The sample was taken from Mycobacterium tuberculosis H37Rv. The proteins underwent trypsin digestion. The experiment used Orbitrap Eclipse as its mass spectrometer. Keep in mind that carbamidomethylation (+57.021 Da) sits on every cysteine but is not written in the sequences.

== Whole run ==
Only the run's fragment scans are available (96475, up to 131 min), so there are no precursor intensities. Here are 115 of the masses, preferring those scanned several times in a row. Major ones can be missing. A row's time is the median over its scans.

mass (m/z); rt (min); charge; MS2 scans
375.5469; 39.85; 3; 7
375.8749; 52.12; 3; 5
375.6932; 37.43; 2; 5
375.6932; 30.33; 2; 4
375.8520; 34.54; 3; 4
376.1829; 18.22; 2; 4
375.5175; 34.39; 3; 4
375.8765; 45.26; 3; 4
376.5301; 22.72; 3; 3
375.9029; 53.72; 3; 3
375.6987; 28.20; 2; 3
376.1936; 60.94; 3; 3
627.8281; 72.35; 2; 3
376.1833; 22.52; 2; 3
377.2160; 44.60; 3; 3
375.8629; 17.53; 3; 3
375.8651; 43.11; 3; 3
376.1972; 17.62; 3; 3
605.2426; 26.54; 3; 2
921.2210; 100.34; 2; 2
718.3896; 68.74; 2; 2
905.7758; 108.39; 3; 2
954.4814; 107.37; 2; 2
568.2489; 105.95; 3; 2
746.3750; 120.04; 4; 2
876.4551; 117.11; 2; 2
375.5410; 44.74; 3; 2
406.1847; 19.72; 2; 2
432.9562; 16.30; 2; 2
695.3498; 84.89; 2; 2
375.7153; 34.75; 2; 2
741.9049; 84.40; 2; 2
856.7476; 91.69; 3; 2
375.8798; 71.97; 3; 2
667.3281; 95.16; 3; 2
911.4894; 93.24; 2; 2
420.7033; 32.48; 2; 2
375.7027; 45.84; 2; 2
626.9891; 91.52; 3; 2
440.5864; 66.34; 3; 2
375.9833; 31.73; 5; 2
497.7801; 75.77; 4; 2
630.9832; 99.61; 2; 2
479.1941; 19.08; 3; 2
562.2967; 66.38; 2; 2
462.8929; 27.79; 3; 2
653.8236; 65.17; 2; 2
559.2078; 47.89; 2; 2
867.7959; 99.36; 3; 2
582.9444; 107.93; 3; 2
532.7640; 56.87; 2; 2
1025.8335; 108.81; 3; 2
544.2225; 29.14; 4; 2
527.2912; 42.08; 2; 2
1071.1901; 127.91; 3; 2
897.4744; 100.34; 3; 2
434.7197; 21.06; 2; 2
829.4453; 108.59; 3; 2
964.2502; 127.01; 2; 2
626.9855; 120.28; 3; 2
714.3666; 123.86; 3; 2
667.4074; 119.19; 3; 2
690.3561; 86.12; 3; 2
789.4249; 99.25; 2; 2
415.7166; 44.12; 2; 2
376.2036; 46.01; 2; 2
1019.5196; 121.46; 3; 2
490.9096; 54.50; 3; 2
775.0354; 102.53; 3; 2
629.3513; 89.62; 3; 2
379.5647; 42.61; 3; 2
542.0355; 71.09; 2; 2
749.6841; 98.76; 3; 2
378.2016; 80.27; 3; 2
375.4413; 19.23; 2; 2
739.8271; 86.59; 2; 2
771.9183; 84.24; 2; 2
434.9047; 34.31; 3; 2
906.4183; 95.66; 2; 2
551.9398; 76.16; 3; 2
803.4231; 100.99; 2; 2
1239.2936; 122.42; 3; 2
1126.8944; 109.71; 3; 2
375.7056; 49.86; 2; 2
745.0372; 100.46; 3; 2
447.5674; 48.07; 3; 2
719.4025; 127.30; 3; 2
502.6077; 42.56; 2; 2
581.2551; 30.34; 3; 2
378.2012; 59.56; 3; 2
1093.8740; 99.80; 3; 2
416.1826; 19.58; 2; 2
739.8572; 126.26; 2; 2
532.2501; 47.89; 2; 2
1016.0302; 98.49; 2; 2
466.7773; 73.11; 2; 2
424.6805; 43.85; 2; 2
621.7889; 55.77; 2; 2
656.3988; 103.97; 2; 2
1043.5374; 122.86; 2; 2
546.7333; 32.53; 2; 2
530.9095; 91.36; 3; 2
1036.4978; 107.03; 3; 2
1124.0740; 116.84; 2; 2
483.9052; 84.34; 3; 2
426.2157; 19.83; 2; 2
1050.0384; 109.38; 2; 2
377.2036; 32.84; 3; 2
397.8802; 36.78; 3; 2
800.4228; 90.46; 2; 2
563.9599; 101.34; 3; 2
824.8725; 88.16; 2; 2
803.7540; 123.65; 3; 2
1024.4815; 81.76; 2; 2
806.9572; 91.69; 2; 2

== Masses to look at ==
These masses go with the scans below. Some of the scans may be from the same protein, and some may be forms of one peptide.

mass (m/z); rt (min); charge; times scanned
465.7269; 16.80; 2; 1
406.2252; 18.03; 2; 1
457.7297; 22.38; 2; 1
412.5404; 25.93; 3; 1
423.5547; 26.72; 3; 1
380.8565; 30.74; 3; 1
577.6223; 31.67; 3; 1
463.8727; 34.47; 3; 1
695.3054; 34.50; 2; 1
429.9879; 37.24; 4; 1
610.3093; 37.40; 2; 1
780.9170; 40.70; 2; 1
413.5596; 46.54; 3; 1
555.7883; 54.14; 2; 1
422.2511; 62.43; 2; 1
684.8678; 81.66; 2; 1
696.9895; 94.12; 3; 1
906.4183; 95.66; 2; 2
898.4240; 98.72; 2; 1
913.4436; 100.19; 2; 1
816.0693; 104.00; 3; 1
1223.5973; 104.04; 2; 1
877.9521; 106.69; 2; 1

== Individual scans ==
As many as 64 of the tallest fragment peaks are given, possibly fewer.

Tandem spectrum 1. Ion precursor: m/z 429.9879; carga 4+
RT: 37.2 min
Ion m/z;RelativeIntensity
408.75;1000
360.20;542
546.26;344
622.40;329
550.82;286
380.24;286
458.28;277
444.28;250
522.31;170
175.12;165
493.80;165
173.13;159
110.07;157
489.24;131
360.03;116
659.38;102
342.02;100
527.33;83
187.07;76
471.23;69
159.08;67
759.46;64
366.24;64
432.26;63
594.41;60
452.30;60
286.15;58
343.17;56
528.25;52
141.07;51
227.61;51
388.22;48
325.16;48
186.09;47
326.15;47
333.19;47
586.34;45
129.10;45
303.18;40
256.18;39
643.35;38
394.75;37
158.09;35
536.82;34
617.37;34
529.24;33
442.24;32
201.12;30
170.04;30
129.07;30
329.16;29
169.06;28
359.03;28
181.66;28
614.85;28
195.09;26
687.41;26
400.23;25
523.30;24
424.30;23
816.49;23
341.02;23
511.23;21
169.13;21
Peak identities: 175.12 y1 | 303.18 y2 | 360.20 y3 | 489.24 y4 | 546.26 y5 | 256.18 b2 | 452.30 b4 | 622.40 b6 | 759.46 b7 | 380.24 b7²⁺ | 816.49 b8 | 408.75 b8²⁺ | 458.28 b9²⁺ | 493.80 b10²⁺ | 522.31 b11²⁺ | 550.82 b12²⁺ | 586.34 b13²⁺ | 614.85 b14²⁺ | 158.09 y1-NH3 | 286.15 y2-NH3 | 343.17 y3-NH3 | 471.23 y4-H2O | 528.25 y5-H2O | 400.23 b8-NH3²⁺ | 424.30 a4 | 594.41 a6 | 129.07 internal-AG | 159.08 internal-GE-CO | 169.06 internal-GE-H2O | 186.09 internal-GQ | 187.07 internal-GE | 195.09 internal-HG | 110.07 imm. H
Sequence: RVPVVAHGVAGGAGEGQR 0.99
From: Alanine--tRNA ligase (alaS, P9WFW7)

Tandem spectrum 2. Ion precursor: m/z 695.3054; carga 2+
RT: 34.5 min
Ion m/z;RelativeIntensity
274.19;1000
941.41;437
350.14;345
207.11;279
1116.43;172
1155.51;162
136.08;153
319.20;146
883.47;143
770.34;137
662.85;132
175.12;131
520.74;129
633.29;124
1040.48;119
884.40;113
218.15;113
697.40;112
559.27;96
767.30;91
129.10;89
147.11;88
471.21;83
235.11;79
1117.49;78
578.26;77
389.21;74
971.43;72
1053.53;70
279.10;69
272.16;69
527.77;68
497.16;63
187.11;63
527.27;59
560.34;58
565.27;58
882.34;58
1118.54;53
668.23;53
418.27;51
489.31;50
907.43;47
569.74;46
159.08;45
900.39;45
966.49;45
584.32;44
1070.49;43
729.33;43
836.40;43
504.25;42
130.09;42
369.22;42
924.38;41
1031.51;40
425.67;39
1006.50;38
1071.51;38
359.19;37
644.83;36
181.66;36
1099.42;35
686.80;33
Peak identities: 175.12 y1 | 274.19 y2 | 389.21 y3 | 504.25 y4 | 633.29 y5 | 770.34 y6 | 884.40 y7 | 941.41 y8 | 471.21 y8²⁺ | 1040.48 y9 | 520.74 y9²⁺ | 1155.51 y10 | 578.26 y10²⁺ | 235.11 b2 | 350.14 b3 | 1116.43 b10 | 924.38 y8-NH3 | 569.74 y10-NH3²⁺ | 207.11 a2 | 686.80 p-NH3²⁺ | 279.10 internal-YD | 497.16 internal-HEDD | 136.08 imm. Y
Sequence: AYDVGNHEDDVR 0.99
From: Alanine--tRNA ligase (alaS, P9WFW7)
Further peaks fit a co-eluting peptide: TGLSM[Oxidation]GEHAAVTAK (2+, m/z 694.85): 147.11 y1 | 159.08 b2 | 218.15 y2 | 272.16 b3 | 319.20 y3 | 359.19 b4 | 418.27 y4 | 489.31 y5 | 560.34 y6 | 697.40 y7 | 883.47 y9 | 900.39 b9 | 971.43 b10 | 1070.49 b11

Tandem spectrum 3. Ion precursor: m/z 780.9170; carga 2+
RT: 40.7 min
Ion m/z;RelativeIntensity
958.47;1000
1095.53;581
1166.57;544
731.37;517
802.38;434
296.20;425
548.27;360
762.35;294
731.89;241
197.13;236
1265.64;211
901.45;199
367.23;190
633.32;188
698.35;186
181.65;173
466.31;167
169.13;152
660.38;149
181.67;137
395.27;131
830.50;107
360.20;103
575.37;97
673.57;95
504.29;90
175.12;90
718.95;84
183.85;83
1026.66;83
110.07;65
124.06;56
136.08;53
Compared with scan 1, this peptide measures about 156.10 Da lighter. Recurring here: that scan's y1 and y3. Moved by the same mass: that scan's b4 to 296.20 (b3 here), b8 to 660.38 (b7 here).
Peak identities: 175.12 y1 | 360.20 y3 | 802.38 y9 | 901.45 y10 | 958.47 y11 | 1095.53 y12 | 548.27 y12²⁺ | 1166.57 y13 | 1265.64 y14 | 633.32 y14²⁺ | 197.13 b2 | 296.20 b3 | 395.27 b4 | 660.38 b7 | 169.13 a2 | 367.23 internal-PVVA | 504.29 internal-PVVAH | 110.07 imm. H
Sequence: VPVVAHGVAGGAGEGQR 0.99
From: Alanine--tRNA ligase (alaS, P9WFW7)

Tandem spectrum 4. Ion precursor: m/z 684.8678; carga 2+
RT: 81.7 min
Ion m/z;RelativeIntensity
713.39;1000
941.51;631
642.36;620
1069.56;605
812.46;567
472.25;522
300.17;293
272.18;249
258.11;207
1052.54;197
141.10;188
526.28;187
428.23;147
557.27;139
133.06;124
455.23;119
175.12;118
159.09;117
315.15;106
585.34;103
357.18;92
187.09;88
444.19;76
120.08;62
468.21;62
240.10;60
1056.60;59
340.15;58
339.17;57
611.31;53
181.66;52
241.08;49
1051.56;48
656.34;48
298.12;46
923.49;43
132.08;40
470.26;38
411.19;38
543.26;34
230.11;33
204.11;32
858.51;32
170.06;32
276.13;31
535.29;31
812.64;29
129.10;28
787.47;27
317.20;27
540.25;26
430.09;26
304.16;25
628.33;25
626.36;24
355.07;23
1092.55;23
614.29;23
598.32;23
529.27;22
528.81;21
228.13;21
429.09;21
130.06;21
Peak identities: 175.12 y1 | 304.16 y2 | 472.25 y4 | 585.34 y5 | 642.36 y6 | 713.39 y7 | 812.46 y8 | 941.51 y9 | 1069.56 y10 | 535.29 y10²⁺ | 628.33 y11²⁺ | 300.17 b2 | 428.23 b3 | 557.27 b4 | 656.34 b5 | 455.23 y4-NH3 | 923.49 y9-H2O | 1051.56 y10-H2O | 1052.54 y10-NH3 | 526.28 y10-H2O²⁺ | 540.25 b4-NH3 | 272.18 a2 | 529.27 a4 | 228.13 internal-VAG | 230.11 internal-QE-CO | 240.10 internal-QE-H2O | 258.11 internal-QE | 315.15 internal-WQ | 339.17 internal-QEV-H2O | 357.18 internal-QEV | 444.19 internal-WQE | 543.26 internal-WQEV | 159.09 imm. W
Sequence: LWQEVAGLPAER 0.99
From: Alanine--tRNA ligase (alaS, P9WFW7)

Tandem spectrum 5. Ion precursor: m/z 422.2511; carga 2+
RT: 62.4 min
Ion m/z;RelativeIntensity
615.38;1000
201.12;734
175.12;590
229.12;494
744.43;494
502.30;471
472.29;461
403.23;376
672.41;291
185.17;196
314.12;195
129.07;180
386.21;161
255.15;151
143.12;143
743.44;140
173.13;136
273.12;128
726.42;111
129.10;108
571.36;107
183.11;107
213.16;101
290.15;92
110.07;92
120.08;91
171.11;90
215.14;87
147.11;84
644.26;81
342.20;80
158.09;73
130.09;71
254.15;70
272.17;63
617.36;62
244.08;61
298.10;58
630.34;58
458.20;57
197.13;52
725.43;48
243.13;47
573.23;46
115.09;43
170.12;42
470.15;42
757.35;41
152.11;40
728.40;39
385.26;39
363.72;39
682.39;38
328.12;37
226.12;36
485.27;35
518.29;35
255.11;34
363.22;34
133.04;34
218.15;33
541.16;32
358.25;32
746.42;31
Peak identities: 175.12 y1 | 290.15 y2 | 403.23 y3 | 502.30 y4 | 615.38 y5 | 744.43 y6 | 229.12 b2 | 342.20 b3 | 158.09 y1-NH3 | 273.12 y2-NH3 | 386.21 y3-NH3 | 485.27 y4-NH3 | 726.42 y6-H2O | 201.12 a2 | 185.17 internal-LV-CO | 213.16 internal-LV | 215.14 internal-EL-CO | 243.13 internal-EL
Sequence: VELVLDR 0.99
From: Alanine--tRNA ligase (alaS, P9WFW7)
Further peaks fit a co-eluting peptide: VATVSLPR (2+, m/z 421.76): 171.11 b2 | 272.17 y2 | 385.26 y3 | 472.29 y4 | 571.36 y5 | 672.41 y6 | 743.44 y7

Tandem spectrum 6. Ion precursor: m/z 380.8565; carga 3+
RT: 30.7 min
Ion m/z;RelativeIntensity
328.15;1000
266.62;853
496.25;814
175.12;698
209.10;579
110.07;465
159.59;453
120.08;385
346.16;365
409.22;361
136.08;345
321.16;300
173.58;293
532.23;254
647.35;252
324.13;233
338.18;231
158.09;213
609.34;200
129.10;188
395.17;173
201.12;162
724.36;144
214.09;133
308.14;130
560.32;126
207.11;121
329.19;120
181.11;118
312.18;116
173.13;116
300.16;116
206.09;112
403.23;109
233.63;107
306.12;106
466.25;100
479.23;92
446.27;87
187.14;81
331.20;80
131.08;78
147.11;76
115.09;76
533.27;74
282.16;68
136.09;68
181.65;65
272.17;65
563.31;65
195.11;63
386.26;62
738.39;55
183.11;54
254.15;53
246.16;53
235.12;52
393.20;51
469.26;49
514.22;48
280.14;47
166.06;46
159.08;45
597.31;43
Peak identities: 175.12 y1 | 338.18 y2 | 409.22 y3 | 496.25 y4 | 609.34 y5 | 724.36 y6 | 209.10 b2 | 346.16 b3 | 173.58 b3²⁺ | 532.23 b5 | 266.62 b5²⁺ | 158.09 y1-NH3 | 321.16 y2-NH3 | 479.23 y4-NH3 | 328.15 b3-H2O | 514.22 b5-H2O | 181.11 a2 | 131.08 internal-SA-CO | 159.08 internal-SA | 173.13 internal-LS-CO | 183.11 internal-LS-H2O | 201.12 internal-LS | 280.14 internal-AHA | 300.16 internal-ADL | 324.13 internal-HAD | 395.17 internal-AHAD | 110.07 imm. H | 136.08 imm. Y
Sequence: HAHADLSAYR 0.99
From: Alanine--tRNA ligase (alaS, P9WFW7)

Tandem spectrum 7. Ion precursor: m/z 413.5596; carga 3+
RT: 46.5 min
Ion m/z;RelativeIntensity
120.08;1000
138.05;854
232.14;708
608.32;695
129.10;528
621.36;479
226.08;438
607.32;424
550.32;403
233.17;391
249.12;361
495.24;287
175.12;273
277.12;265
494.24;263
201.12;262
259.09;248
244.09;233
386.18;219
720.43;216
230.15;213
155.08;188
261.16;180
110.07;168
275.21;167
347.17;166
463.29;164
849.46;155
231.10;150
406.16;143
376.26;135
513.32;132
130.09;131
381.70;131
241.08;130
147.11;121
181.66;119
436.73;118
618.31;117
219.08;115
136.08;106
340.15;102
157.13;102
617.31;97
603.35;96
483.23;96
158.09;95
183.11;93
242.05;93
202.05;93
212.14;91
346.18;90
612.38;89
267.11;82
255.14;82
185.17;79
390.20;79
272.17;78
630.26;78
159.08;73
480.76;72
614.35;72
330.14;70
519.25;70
Peak identities: 147.11 y1 | 275.21 y2 | 376.26 y3 | 463.29 y4 | 550.32 y5 | 621.36 y6 | 720.43 y7 | 849.46 y8 | 261.16 b2 | 390.20 b3 | 519.25 b4 | 618.31 b5 | 129.10 y1-H2O | 130.09 y1-NH3 | 603.35 y6-H2O | 480.76 y9-H2O²⁺ | 233.17 a2 | 406.16 internal-FEE | 120.08 imm. F
Sequence: LFEEVASSTKK 0.99
From: Alanine--tRNA ligase (alaS, P9WFW7)
Further peaks fit a co-eluting peptide: RNDPM[Oxidation]VQIPR (3+, m/z 414.55): 175.12 y1 | 272.17 y2 | 386.18 b3 | 483.23 b4 | 513.32 y4 | 612.38 y5 | 630.26 b5

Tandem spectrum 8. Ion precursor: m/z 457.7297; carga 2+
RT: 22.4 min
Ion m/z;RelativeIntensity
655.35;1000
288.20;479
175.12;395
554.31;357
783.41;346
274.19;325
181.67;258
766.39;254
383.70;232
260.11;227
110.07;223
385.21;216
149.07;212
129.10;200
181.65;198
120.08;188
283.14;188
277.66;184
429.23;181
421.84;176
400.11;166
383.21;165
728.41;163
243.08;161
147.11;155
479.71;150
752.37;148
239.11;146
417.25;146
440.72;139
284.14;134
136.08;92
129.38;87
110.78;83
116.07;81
Peak identities: 175.12 y1 | 288.20 y2 | 417.25 y3 | 554.31 y4 | 277.66 y4²⁺ | 655.35 y5 | 783.41 y6 | 260.11 b2 | 766.39 y6-NH3 | 383.21 y6-H2O²⁺ | 383.70 y6-NH3²⁺ | 243.08 b2-NH3 | 239.11 internal-TH | 110.07 imm. H
Sequence: MQTHEIR 0.99
From: Alanine--tRNA ligase (alaS, P9WFW7)

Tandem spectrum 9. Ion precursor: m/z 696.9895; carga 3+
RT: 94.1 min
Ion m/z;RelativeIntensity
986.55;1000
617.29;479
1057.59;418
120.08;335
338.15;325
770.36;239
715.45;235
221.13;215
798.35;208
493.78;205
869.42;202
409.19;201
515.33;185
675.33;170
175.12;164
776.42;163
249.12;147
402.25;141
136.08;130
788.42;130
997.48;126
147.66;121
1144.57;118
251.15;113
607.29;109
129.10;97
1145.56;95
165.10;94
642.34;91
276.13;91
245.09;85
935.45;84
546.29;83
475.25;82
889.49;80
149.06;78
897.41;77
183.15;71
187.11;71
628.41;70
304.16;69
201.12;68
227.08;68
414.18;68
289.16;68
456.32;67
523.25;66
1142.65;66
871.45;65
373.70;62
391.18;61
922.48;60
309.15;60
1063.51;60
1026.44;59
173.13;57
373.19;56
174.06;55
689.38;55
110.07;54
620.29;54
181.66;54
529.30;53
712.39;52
Peak identities: 175.12 y1 | 304.16 y2 | 546.29 y4 | 675.33 y5 | 788.42 y6 | 935.45 y7 | 1063.51 y8 | 414.18 b3 | 798.35 b7 | 897.41 b8 | 1026.44 b9 | 871.45 y7-CH4SO | 523.25 y8-H2O²⁺ | 110.07 imm. H | 120.08 imm. F
Sequence: HEFPTADVEQM[Oxidation]LEEIER 0.99
From: Putative antitoxin VapB13 (vapB13, P9WJ51)

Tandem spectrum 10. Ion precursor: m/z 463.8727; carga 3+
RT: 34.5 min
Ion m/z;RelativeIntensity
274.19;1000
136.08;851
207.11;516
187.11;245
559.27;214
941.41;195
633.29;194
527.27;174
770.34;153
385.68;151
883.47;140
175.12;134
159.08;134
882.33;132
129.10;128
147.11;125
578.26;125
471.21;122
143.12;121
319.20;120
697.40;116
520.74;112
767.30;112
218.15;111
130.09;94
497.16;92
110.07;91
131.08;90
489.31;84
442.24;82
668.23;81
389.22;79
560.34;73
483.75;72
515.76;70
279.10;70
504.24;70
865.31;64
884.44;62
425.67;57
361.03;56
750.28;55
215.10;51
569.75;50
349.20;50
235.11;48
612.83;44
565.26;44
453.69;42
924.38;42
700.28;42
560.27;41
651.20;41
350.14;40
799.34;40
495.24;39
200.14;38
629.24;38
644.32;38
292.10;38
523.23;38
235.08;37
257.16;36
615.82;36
The same neutral mass as scan 2, at another charge and at about the same time. Recurring here: scan 2's y3, y4, y5, y6, y8, y8²⁺, y9²⁺ and y10²⁺.
Peak identities: 175.12 y1 | 274.19 y2 | 389.22 y3 | 504.24 y4 | 633.29 y5 | 770.34 y6 | 385.68 y6²⁺ | 941.41 y8 | 471.21 y8²⁺ | 520.74 y9²⁺ | 578.26 y10²⁺ | 235.11 b2 | 350.14 b3 | 257.16 y2-NH3 | 924.38 y8-NH3 | 569.75 y10-NH3²⁺ | 207.11 a2 | 187.11 internal-DV-CO | 215.10 internal-DV | 279.10 internal-YD | 497.16 internal-HEDD | 110.07 imm. H | 136.08 imm. Y
Sequence: AYDVGNHEDDVR 0.99
From: Alanine--tRNA ligase (alaS, P9WFW7)
Further peaks fit a co-eluting peptide: TGLSM[Oxidation]GEHAAVTAK (3+, m/z 463.57): 147.11 y1 | 159.08 b2 | 218.15 y2 | 319.20 y3 | 489.31 y5 | 560.34 y6 | 697.40 y7 | 883.47 y9

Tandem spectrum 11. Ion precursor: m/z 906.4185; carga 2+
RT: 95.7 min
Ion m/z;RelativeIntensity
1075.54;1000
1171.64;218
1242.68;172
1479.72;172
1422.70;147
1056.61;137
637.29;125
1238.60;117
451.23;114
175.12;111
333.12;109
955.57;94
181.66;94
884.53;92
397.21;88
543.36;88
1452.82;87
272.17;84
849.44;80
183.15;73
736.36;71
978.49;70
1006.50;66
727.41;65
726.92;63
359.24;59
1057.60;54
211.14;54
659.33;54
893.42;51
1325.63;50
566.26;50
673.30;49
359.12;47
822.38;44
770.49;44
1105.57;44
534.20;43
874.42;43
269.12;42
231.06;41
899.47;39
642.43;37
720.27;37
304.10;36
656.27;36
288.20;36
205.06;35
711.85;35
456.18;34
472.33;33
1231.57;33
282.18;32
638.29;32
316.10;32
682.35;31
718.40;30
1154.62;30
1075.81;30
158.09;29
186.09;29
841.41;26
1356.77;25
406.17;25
Peak identities: 175.12 y1 | 451.23 y3 | 566.26 y4 | 637.29 y5 | 736.36 y6 | 849.44 y7 | 978.49 y8 | 1075.54 y9 | 1238.60 y10 | 1325.63 y11 | 1422.70 y12 | 711.85 y12²⁺ | 1479.72 y13 | 186.09 b2 | 333.12 b3 | 269.12 b3-CH4SO | 316.10 b3-NH3 | 673.30 b7-CH4SO | 720.27 b7-NH3 | 158.09 a2 | 874.42 p-CH4SO²⁺ | 205.06 internal-M[Oxidation]G
Sequence: NAM[Oxidation]GPSYPELVADFER 0.99
From: Alanine--tRNA ligase (alaS, P9WFW7)
Further peaks fit a co-eluting peptide: DDQPLADTANQVALAIR (2+, m/z 905.97): 231.06 b2 | 288.20 y2 | 359.12 b3 | 359.24 y3 | 456.18 b4 | 472.33 y4 | 543.36 y5 | 642.43 y6 | 770.49 y7 | 884.53 y8 | 955.57 y9 | 1056.61 y10 | 1171.64 y11 | 1242.68 y12 | 1452.82 y14

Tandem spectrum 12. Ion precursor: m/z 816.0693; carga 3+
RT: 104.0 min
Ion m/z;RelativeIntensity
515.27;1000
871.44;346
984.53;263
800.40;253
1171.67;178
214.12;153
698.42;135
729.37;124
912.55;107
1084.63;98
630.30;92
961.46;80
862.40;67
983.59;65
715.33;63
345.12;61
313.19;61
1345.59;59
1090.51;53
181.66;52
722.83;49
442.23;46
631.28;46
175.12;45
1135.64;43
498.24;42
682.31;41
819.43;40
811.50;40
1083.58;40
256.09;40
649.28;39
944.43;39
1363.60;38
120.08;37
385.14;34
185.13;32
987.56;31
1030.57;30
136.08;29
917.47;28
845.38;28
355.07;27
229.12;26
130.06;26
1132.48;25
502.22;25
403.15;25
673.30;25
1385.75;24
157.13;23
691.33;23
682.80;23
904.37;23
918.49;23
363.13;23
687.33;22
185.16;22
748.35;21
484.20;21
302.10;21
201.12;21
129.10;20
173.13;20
Peak identities: 175.12 y1 | 515.27 y4 | 630.30 y5 | 729.37 y6 | 800.40 y7 | 871.44 y8 | 984.53 y9 | 214.12 b2 | 313.19 b3 | 442.23 b4 | 715.33 b7 | 862.40 b8 | 961.46 b9 | 1090.51 b10 | 1363.60 b13 | 498.24 y4-NH3 | 944.43 b9-NH3 | 1345.59 b13-H2O | 687.33 a7 | 157.13 internal-IA-CO | 173.13 internal-TV-CO | 185.13 internal-IA | 201.12 internal-TV | 229.12 internal-VE | 302.10 internal-EGD | 120.08 imm. F
Sequence: VNVESGEFVEGDTVIAAVDPGWR 0.99
From: Alanine--tRNA ligase (alaS, P9WFW7)

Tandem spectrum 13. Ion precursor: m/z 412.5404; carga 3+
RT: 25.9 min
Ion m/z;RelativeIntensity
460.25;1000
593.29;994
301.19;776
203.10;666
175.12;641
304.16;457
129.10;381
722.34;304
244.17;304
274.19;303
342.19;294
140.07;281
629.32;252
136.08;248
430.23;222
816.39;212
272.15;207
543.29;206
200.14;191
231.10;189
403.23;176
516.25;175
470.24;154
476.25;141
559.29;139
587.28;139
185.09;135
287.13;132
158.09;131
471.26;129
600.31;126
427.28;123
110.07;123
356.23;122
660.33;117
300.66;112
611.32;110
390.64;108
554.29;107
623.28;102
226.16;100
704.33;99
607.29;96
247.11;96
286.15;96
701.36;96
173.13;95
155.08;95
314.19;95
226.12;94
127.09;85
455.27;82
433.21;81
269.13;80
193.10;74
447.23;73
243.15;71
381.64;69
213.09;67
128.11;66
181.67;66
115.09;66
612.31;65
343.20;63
Peak identities: 175.12 y1 | 304.16 y2 | 403.23 y3 | 460.25 y4 | 607.29 y5 | 243.15 b2 | 356.23 b3 | 471.26 b4 | 629.32 b6 | 158.09 y1-NH3 | 286.15 y2-H2O | 287.13 y2-NH3 | 543.29 y5-CH4SO | 600.31 y6-CH4SO | 701.36 y7-CH4SO | 816.39 y8-CH4SO | 226.12 b2-NH3 | 554.29 b5-H2O | 611.32 b6-H2O
Sequence: KNIDTGM[Oxidation]GVER 0.99
From: Alanine--tRNA ligase (alaS, P9WFW7)
Further peaks fit a co-eluting peptide: TEYEGPK (2+, m/z 412.20): 231.10 b2 | 244.17 y2 | 301.19 y3 | 430.23 y4 | 593.29 y5 | 722.34 y6

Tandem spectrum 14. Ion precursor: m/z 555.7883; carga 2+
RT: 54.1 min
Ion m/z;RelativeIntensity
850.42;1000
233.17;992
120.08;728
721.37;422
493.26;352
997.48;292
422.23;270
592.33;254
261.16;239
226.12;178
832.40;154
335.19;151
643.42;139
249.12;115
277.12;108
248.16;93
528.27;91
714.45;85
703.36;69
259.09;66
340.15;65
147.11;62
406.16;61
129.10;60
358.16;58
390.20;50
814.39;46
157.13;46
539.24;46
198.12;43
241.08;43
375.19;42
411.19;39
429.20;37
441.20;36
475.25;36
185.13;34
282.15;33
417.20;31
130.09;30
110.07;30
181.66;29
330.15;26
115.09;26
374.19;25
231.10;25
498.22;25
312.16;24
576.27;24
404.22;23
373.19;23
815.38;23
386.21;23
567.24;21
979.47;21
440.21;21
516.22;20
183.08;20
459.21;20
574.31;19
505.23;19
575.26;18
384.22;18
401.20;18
Against scan 7, this peptide measures about 128.09 Da lighter. Recurring here: scan 7's b2, b3 and y1. Shifted by that mass: that scan's y3 to 248.16 (y2 here), y4 to 335.19 (y3 here), y5 to 422.23 (y4 here), y6 to 493.26 (y5 here), y7 to 592.33 (y6 here).
Peak identities: 147.11 y1 | 248.16 y2 | 335.19 y3 | 422.23 y4 | 493.26 y5 | 592.33 y6 | 721.37 y7 | 850.42 y8 | 997.48 y9 | 261.16 b2 | 390.20 b3 | 129.10 y1-H2O | 130.09 y1-NH3 | 404.22 y4-H2O | 475.25 y5-H2O | 703.36 y7-H2O | 832.40 y8-H2O | 417.20 y8-NH3²⁺ | 979.47 y9-H2O | 233.17 a2 | 231.10 internal-EE-CO | 241.08 internal-EE-H2O | 249.12 internal-FE-CO | 259.09 internal-EE | 277.12 internal-FE | 340.15 internal-EEV-H2O | 358.16 internal-EEV | 406.16 internal-FEE | 429.20 internal-EEVA | 505.23 internal-FEEV | 120.08 imm. F
Sequence: LFEEVASSTK 0.99
From: Alanine--tRNA ligase (alaS, P9WFW7)

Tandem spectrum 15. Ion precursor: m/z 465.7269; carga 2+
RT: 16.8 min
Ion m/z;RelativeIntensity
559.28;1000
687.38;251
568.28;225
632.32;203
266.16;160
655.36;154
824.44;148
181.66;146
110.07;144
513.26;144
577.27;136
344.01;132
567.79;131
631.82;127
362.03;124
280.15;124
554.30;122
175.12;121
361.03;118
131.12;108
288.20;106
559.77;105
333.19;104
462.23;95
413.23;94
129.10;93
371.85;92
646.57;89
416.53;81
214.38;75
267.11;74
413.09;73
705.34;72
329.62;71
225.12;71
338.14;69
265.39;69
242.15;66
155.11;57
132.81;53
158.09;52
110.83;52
Against scan 8, this peptide measures about 15.99 Da heavier. Shared peaks include scan 8's y1, y2, y4 and y5.
Peak identities: 175.12 y1 | 288.20 y2 | 554.30 y4 | 655.36 y5 | 158.09 y1-NH3 | 110.07 imm. H
Sequence: M[Oxidation]QTHEIR 0.90
From: Alanine--tRNA ligase (alaS, P9WFW7)

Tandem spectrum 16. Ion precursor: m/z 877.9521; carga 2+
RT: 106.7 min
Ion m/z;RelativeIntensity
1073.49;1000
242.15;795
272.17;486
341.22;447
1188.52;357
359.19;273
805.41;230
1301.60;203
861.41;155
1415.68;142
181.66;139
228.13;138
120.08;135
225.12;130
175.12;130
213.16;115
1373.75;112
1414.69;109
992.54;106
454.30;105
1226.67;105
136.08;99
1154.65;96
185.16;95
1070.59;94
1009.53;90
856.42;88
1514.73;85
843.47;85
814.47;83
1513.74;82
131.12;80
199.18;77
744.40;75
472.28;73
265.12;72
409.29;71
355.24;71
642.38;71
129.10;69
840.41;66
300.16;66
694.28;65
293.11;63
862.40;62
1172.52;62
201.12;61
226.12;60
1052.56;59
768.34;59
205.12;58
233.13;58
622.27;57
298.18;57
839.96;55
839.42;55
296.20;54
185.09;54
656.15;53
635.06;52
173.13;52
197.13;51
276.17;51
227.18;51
Peak identities: 175.12 y1 | 861.41 y6 | 1073.49 y8 | 1188.52 y9 | 1301.60 y10 | 1414.69 y11 | 1513.74 y12 | 242.15 b2 | 341.22 b3 | 454.30 b4 | 225.12 b2-NH3 | 185.16 internal-VL-CO | 199.18 internal-LL-CO | 213.16 internal-VL | 227.18 internal-LL | 228.13 internal-QV
Sequence: LQVLLDPDEWEELR 0.99
From: Putative antitoxin VapB13 (vapB13, P9WJ51)

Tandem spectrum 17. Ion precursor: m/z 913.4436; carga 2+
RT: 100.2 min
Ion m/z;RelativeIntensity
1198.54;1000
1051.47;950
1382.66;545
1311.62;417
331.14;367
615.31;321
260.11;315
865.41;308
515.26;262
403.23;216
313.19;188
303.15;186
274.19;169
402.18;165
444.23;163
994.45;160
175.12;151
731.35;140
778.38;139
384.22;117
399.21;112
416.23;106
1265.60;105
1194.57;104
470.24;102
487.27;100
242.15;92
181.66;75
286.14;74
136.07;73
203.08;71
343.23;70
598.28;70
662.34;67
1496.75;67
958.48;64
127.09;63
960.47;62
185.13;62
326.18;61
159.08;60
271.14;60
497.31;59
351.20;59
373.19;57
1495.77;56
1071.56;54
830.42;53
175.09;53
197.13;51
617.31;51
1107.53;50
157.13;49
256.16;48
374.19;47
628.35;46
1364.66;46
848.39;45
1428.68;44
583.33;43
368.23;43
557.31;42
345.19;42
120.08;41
Peak identities: 175.12 y1 | 274.19 y2 | 403.23 y3 | 615.31 y5 | 778.38 y6 | 865.41 y7 | 994.45 y8 | 1051.47 y9 | 1198.54 y10 | 1311.62 y11 | 1382.66 y12 | 203.08 b2 | 260.11 b3 | 331.14 b4 | 444.23 b5 | 515.26 b6 | 628.35 b7 | 598.28 y5-NH3 | 848.39 y7-NH3 | 175.09 a2 | 303.15 a4 | 416.23 a5 | 487.27 a6 | 157.13 internal-AI-CO | 185.13 internal-AI | 242.15 internal-GAI | 256.16 internal-AIA | 313.19 internal-GAIA | 373.19 internal-MGAI | 120.08 imm. F | 136.07 imm. Y
Sequence: AMGAIALFGESYPDEVR 0.99
From: Alanine--tRNA ligase (alaS, P9WFW7)
Further peaks fit a co-eluting peptide: IGDLYASFLDEEAVER (2+, m/z 913.94): 286.14 b3 | 1107.53 y9 | 1194.57 y10 | 1265.60 y11

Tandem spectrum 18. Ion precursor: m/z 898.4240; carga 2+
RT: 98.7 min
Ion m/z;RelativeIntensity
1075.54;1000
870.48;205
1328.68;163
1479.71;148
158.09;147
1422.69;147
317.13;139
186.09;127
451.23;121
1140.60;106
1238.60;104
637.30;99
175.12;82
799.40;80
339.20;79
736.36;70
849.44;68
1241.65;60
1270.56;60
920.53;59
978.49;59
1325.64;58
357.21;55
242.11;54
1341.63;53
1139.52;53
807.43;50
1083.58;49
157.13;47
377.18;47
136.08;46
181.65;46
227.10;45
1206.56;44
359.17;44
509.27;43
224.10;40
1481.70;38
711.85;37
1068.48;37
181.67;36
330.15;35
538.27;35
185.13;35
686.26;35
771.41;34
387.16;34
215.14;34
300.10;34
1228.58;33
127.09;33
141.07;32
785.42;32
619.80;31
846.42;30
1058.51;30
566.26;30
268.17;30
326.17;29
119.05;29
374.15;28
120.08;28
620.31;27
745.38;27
Compared with scan 11, the neutral mass is about 15.99 Da lighter. The peaks in common include that scan's y7, y8, y9, y10, y11, y12, y12²⁺ and y13. Moved by the same mass: scan 11's b3 to 317.13.
Peak identities: 175.12 y1 | 451.23 y3 | 566.26 y4 | 637.30 y5 | 736.36 y6 | 849.44 y7 | 978.49 y8 | 1075.54 y9 | 538.27 y9²⁺ | 1238.60 y10 | 1325.64 y11 | 1422.69 y12 | 711.85 y12²⁺ | 1479.71 y13 | 186.09 b2 | 317.13 b3 | 374.15 b4 | 1058.51 y9-NH3 | 300.10 b3-NH3 | 158.09 a2 | 224.10 internal-GPS-H2O | 227.10 internal-PE | 242.11 internal-GPS | 120.08 imm. F | 136.08 imm. Y
Sequence: NAMGPSYPELVADFER 0.99
From: Alanine--tRNA ligase (alaS, P9WFW7)

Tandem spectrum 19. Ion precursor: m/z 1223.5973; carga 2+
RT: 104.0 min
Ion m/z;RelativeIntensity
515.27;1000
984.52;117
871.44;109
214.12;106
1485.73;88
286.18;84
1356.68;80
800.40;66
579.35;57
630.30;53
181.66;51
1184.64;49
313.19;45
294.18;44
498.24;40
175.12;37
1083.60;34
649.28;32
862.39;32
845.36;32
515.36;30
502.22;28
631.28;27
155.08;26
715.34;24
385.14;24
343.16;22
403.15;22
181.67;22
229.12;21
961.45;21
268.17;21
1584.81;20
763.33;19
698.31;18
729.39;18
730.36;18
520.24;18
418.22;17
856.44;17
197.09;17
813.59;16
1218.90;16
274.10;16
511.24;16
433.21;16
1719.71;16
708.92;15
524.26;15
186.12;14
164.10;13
The same neutral mass as scan 12, in a different charge state and at about the same time. The peaks in common include that scan's b8, b9, y1, y4, y5, y7, y8 and y9.
Peak identities: 175.12 y1 | 418.22 y3 | 515.27 y4 | 630.30 y5 | 800.40 y7 | 871.44 y8 | 984.52 y9 | 1083.60 y10 | 1184.64 y11 | 1356.68 y13 | 1485.73 y14 | 1584.81 y15 | 214.12 b2 | 313.19 b3 | 862.39 b8 | 961.45 b9 | 498.24 y4-NH3 | 197.09 b2-NH3 | 698.31 b7-NH3 | 845.36 b8-NH3 | 186.12 a2 | 155.08 internal-PG | 229.12 internal-VE | 343.16 internal-NVE | 433.21 internal-GEFV
Sequence: VNVESGEFVEGDTVIAAVDPGWR 0.99
From: Alanine--tRNA ligase (alaS, P9WFW7)

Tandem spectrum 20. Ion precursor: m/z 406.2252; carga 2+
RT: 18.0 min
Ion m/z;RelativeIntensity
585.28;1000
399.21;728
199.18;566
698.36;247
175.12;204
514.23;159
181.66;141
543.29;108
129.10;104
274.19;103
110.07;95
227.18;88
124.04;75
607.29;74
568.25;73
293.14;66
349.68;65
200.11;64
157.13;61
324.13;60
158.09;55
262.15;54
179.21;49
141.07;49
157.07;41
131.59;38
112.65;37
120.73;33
Peak identities: 175.12 y1 | 262.15 y2 | 399.21 y3 | 514.23 y4 | 585.28 y5 | 293.14 y5²⁺ | 698.36 y6 | 349.68 y6²⁺ | 227.18 b2 | 158.09 y1-NH3 | 568.25 y5-NH3 | 199.18 a2 | 324.13 internal-ADH | 110.07 imm. H
Sequence: IIADHSR 0.99
From: Alanine--tRNA ligase (alaS, P9WFW7)

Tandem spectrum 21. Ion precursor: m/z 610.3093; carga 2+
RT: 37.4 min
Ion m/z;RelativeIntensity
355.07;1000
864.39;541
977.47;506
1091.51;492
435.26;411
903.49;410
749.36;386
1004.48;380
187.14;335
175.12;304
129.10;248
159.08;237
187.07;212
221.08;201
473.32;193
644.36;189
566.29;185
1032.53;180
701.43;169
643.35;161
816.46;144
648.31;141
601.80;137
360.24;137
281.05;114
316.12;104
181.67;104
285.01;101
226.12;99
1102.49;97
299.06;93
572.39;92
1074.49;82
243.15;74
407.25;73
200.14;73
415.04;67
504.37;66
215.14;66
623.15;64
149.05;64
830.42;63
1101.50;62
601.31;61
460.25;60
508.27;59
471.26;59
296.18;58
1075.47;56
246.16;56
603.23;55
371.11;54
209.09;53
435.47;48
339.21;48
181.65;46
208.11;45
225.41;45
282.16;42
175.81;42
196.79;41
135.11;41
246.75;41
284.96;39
Relative to scan 13, this peptide measures about 16.00 Da lighter. Recurring here: that scan's b2, b4, y1 and y4.
Peak identities: 175.12 y1 | 460.25 y4 | 648.31 y6 | 749.36 y7 | 864.39 y8 | 977.47 y9 | 1091.51 y10 | 243.15 b2 | 471.26 b4 | 1074.49 y10-NH3 | 226.12 b2-NH3 | 339.21 b3-NH3 | 601.31 p-H2O²⁺ | 601.80 p-NH3²⁺
Sequence: KNIDTGMGVER 0.99
From: Alanine--tRNA ligase (alaS, P9WFW7)

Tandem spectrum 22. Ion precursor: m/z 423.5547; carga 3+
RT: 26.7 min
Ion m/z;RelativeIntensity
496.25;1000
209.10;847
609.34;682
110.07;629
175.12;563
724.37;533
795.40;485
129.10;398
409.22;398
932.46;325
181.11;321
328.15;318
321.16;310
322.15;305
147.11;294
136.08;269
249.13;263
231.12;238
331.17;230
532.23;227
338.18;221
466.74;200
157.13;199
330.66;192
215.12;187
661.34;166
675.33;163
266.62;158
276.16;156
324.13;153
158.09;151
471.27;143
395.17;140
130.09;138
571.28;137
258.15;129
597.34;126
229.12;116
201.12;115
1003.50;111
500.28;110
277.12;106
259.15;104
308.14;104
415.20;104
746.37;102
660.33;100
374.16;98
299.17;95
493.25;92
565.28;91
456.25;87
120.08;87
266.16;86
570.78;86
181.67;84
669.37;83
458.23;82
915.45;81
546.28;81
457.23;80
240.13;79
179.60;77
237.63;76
Against scan 6, the neutral mass is about 128.09 Da heavier. Shared peaks include scan 6's y1, y2, y3, y4, y5 and y6. Moved by the same mass, divided by the ion's charge: scan 6's b3²⁺ to 237.63 (b4²⁺ here), b5 to 660.33 (b6 here), b5²⁺ to 330.66 (b6²⁺ here).
Peak identities: 175.12 y1 | 338.18 y2 | 409.22 y3 | 496.25 y4 | 609.34 y5 | 724.37 y6 | 795.40 y7 | 932.46 y8 | 466.74 y8²⁺ | 1003.50 y9 | 570.78 y10²⁺ | 266.16 b2 | 237.63 b4²⁺ | 660.33 b6 | 330.66 b6²⁺ | 158.09 y1-NH3 | 321.16 y2-NH3 | 493.25 y9-H2O²⁺ | 456.25 b4-H2O | 457.23 b4-NH3 | 229.12 b4-NH3²⁺ | 322.15 b6-NH3²⁺ | 181.11 internal-HA-CO | 201.12 internal-LS | 209.10 internal-HA | 324.13 internal-HAD | 395.17 internal-AHAD | 110.07 imm. H | 136.08 imm. Y
Sequence: KHAHADLSAYR 0.99
From: Alanine--tRNA ligase (alaS, P9WFW7)

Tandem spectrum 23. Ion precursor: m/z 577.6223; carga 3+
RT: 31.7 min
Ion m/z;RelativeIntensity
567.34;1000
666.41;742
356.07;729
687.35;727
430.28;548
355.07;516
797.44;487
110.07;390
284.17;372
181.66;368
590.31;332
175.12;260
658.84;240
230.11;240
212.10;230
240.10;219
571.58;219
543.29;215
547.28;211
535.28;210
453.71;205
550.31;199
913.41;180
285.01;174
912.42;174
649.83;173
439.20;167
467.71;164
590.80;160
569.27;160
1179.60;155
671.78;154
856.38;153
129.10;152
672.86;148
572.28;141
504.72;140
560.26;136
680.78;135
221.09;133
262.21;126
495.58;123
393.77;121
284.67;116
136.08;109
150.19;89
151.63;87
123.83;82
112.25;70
Peak identities: 175.12 y1 | 430.28 y4 | 567.34 y5 | 284.17 y5²⁺ | 666.41 y6 | 797.44 y7 | 1179.60 y11 | 590.31 y11²⁺ | 658.84 y12²⁺ | 687.35 y13²⁺ | 230.11 b3 | 467.71 b10²⁺ | 550.31 y5-NH3 | 649.83 y12-H2O²⁺ | 212.10 b3-H2O | 110.07 imm. H
Sequence: GATQGHSGTHMVHAALR 0.99
From: Alanine--tRNA ligase (alaS, P9WFW7)

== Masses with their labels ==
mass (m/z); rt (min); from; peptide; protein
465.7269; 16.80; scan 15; M[Oxidation]QTHEIR; alaS
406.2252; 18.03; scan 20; IIADHSR; alaS
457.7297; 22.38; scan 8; MQTHEIR; alaS
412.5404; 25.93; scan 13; KNIDTGM[Oxidation]GVER; alaS
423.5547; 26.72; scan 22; KHAHADLSAYR; alaS
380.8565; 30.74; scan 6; HAHADLSAYR; alaS
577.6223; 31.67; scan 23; GATQGHSGTHMVHAALR; alaS
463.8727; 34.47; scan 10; AYDVGNHEDDVR; alaS
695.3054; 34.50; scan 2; AYDVGNHEDDVR; alaS
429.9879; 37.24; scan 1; RVPVVAHGVAGGAGEGQR; alaS
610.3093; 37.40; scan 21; KNIDTGMGVER; alaS
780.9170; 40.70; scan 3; VPVVAHGVAGGAGEGQR; alaS
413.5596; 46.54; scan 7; LFEEVASSTKK; alaS
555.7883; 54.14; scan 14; LFEEVASSTK; alaS
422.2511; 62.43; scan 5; VELVLDR; alaS
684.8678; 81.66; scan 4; LWQEVAGLPAER; alaS
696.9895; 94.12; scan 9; HEFPTADVEQM[Oxidation]LEEIER; vapB13
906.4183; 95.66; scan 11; NAM[Oxidation]GPSYPELVADFER; alaS
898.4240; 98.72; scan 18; NAMGPSYPELVADFER; alaS
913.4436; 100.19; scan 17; AMGAIALFGESYPDEVR; alaS
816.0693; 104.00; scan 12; VNVESGEFVEGDTVIAAVDPGWR; alaS
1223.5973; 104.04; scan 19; VNVESGEFVEGDTVIAAVDPGWR; alaS
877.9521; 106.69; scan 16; LQVLLDPDEWEELR; vapB13

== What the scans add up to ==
- Scans 1, 2, 3, 4, 5, 6, 7, 8, 10, 11, 12, 13, 14, 15, 17, 18, 19, 20, 21, 22 and 23: 16 peptides of Alanine--tRNA ligase (alaS, P9WFW7). These scans cover residues 1-7, 138-149, 226-236, 267-278, 281-287, 338-353, 375-385, 445-455, 486-510, 555-577, 579-595 and 658-674 of its 904 residues.
- Scans 9 and 16: 2 peptides of Putative antitoxin VapB13 (vapB13, P9WJ51). These scans cover residues 5-18 and 61-77 of its 87 residues.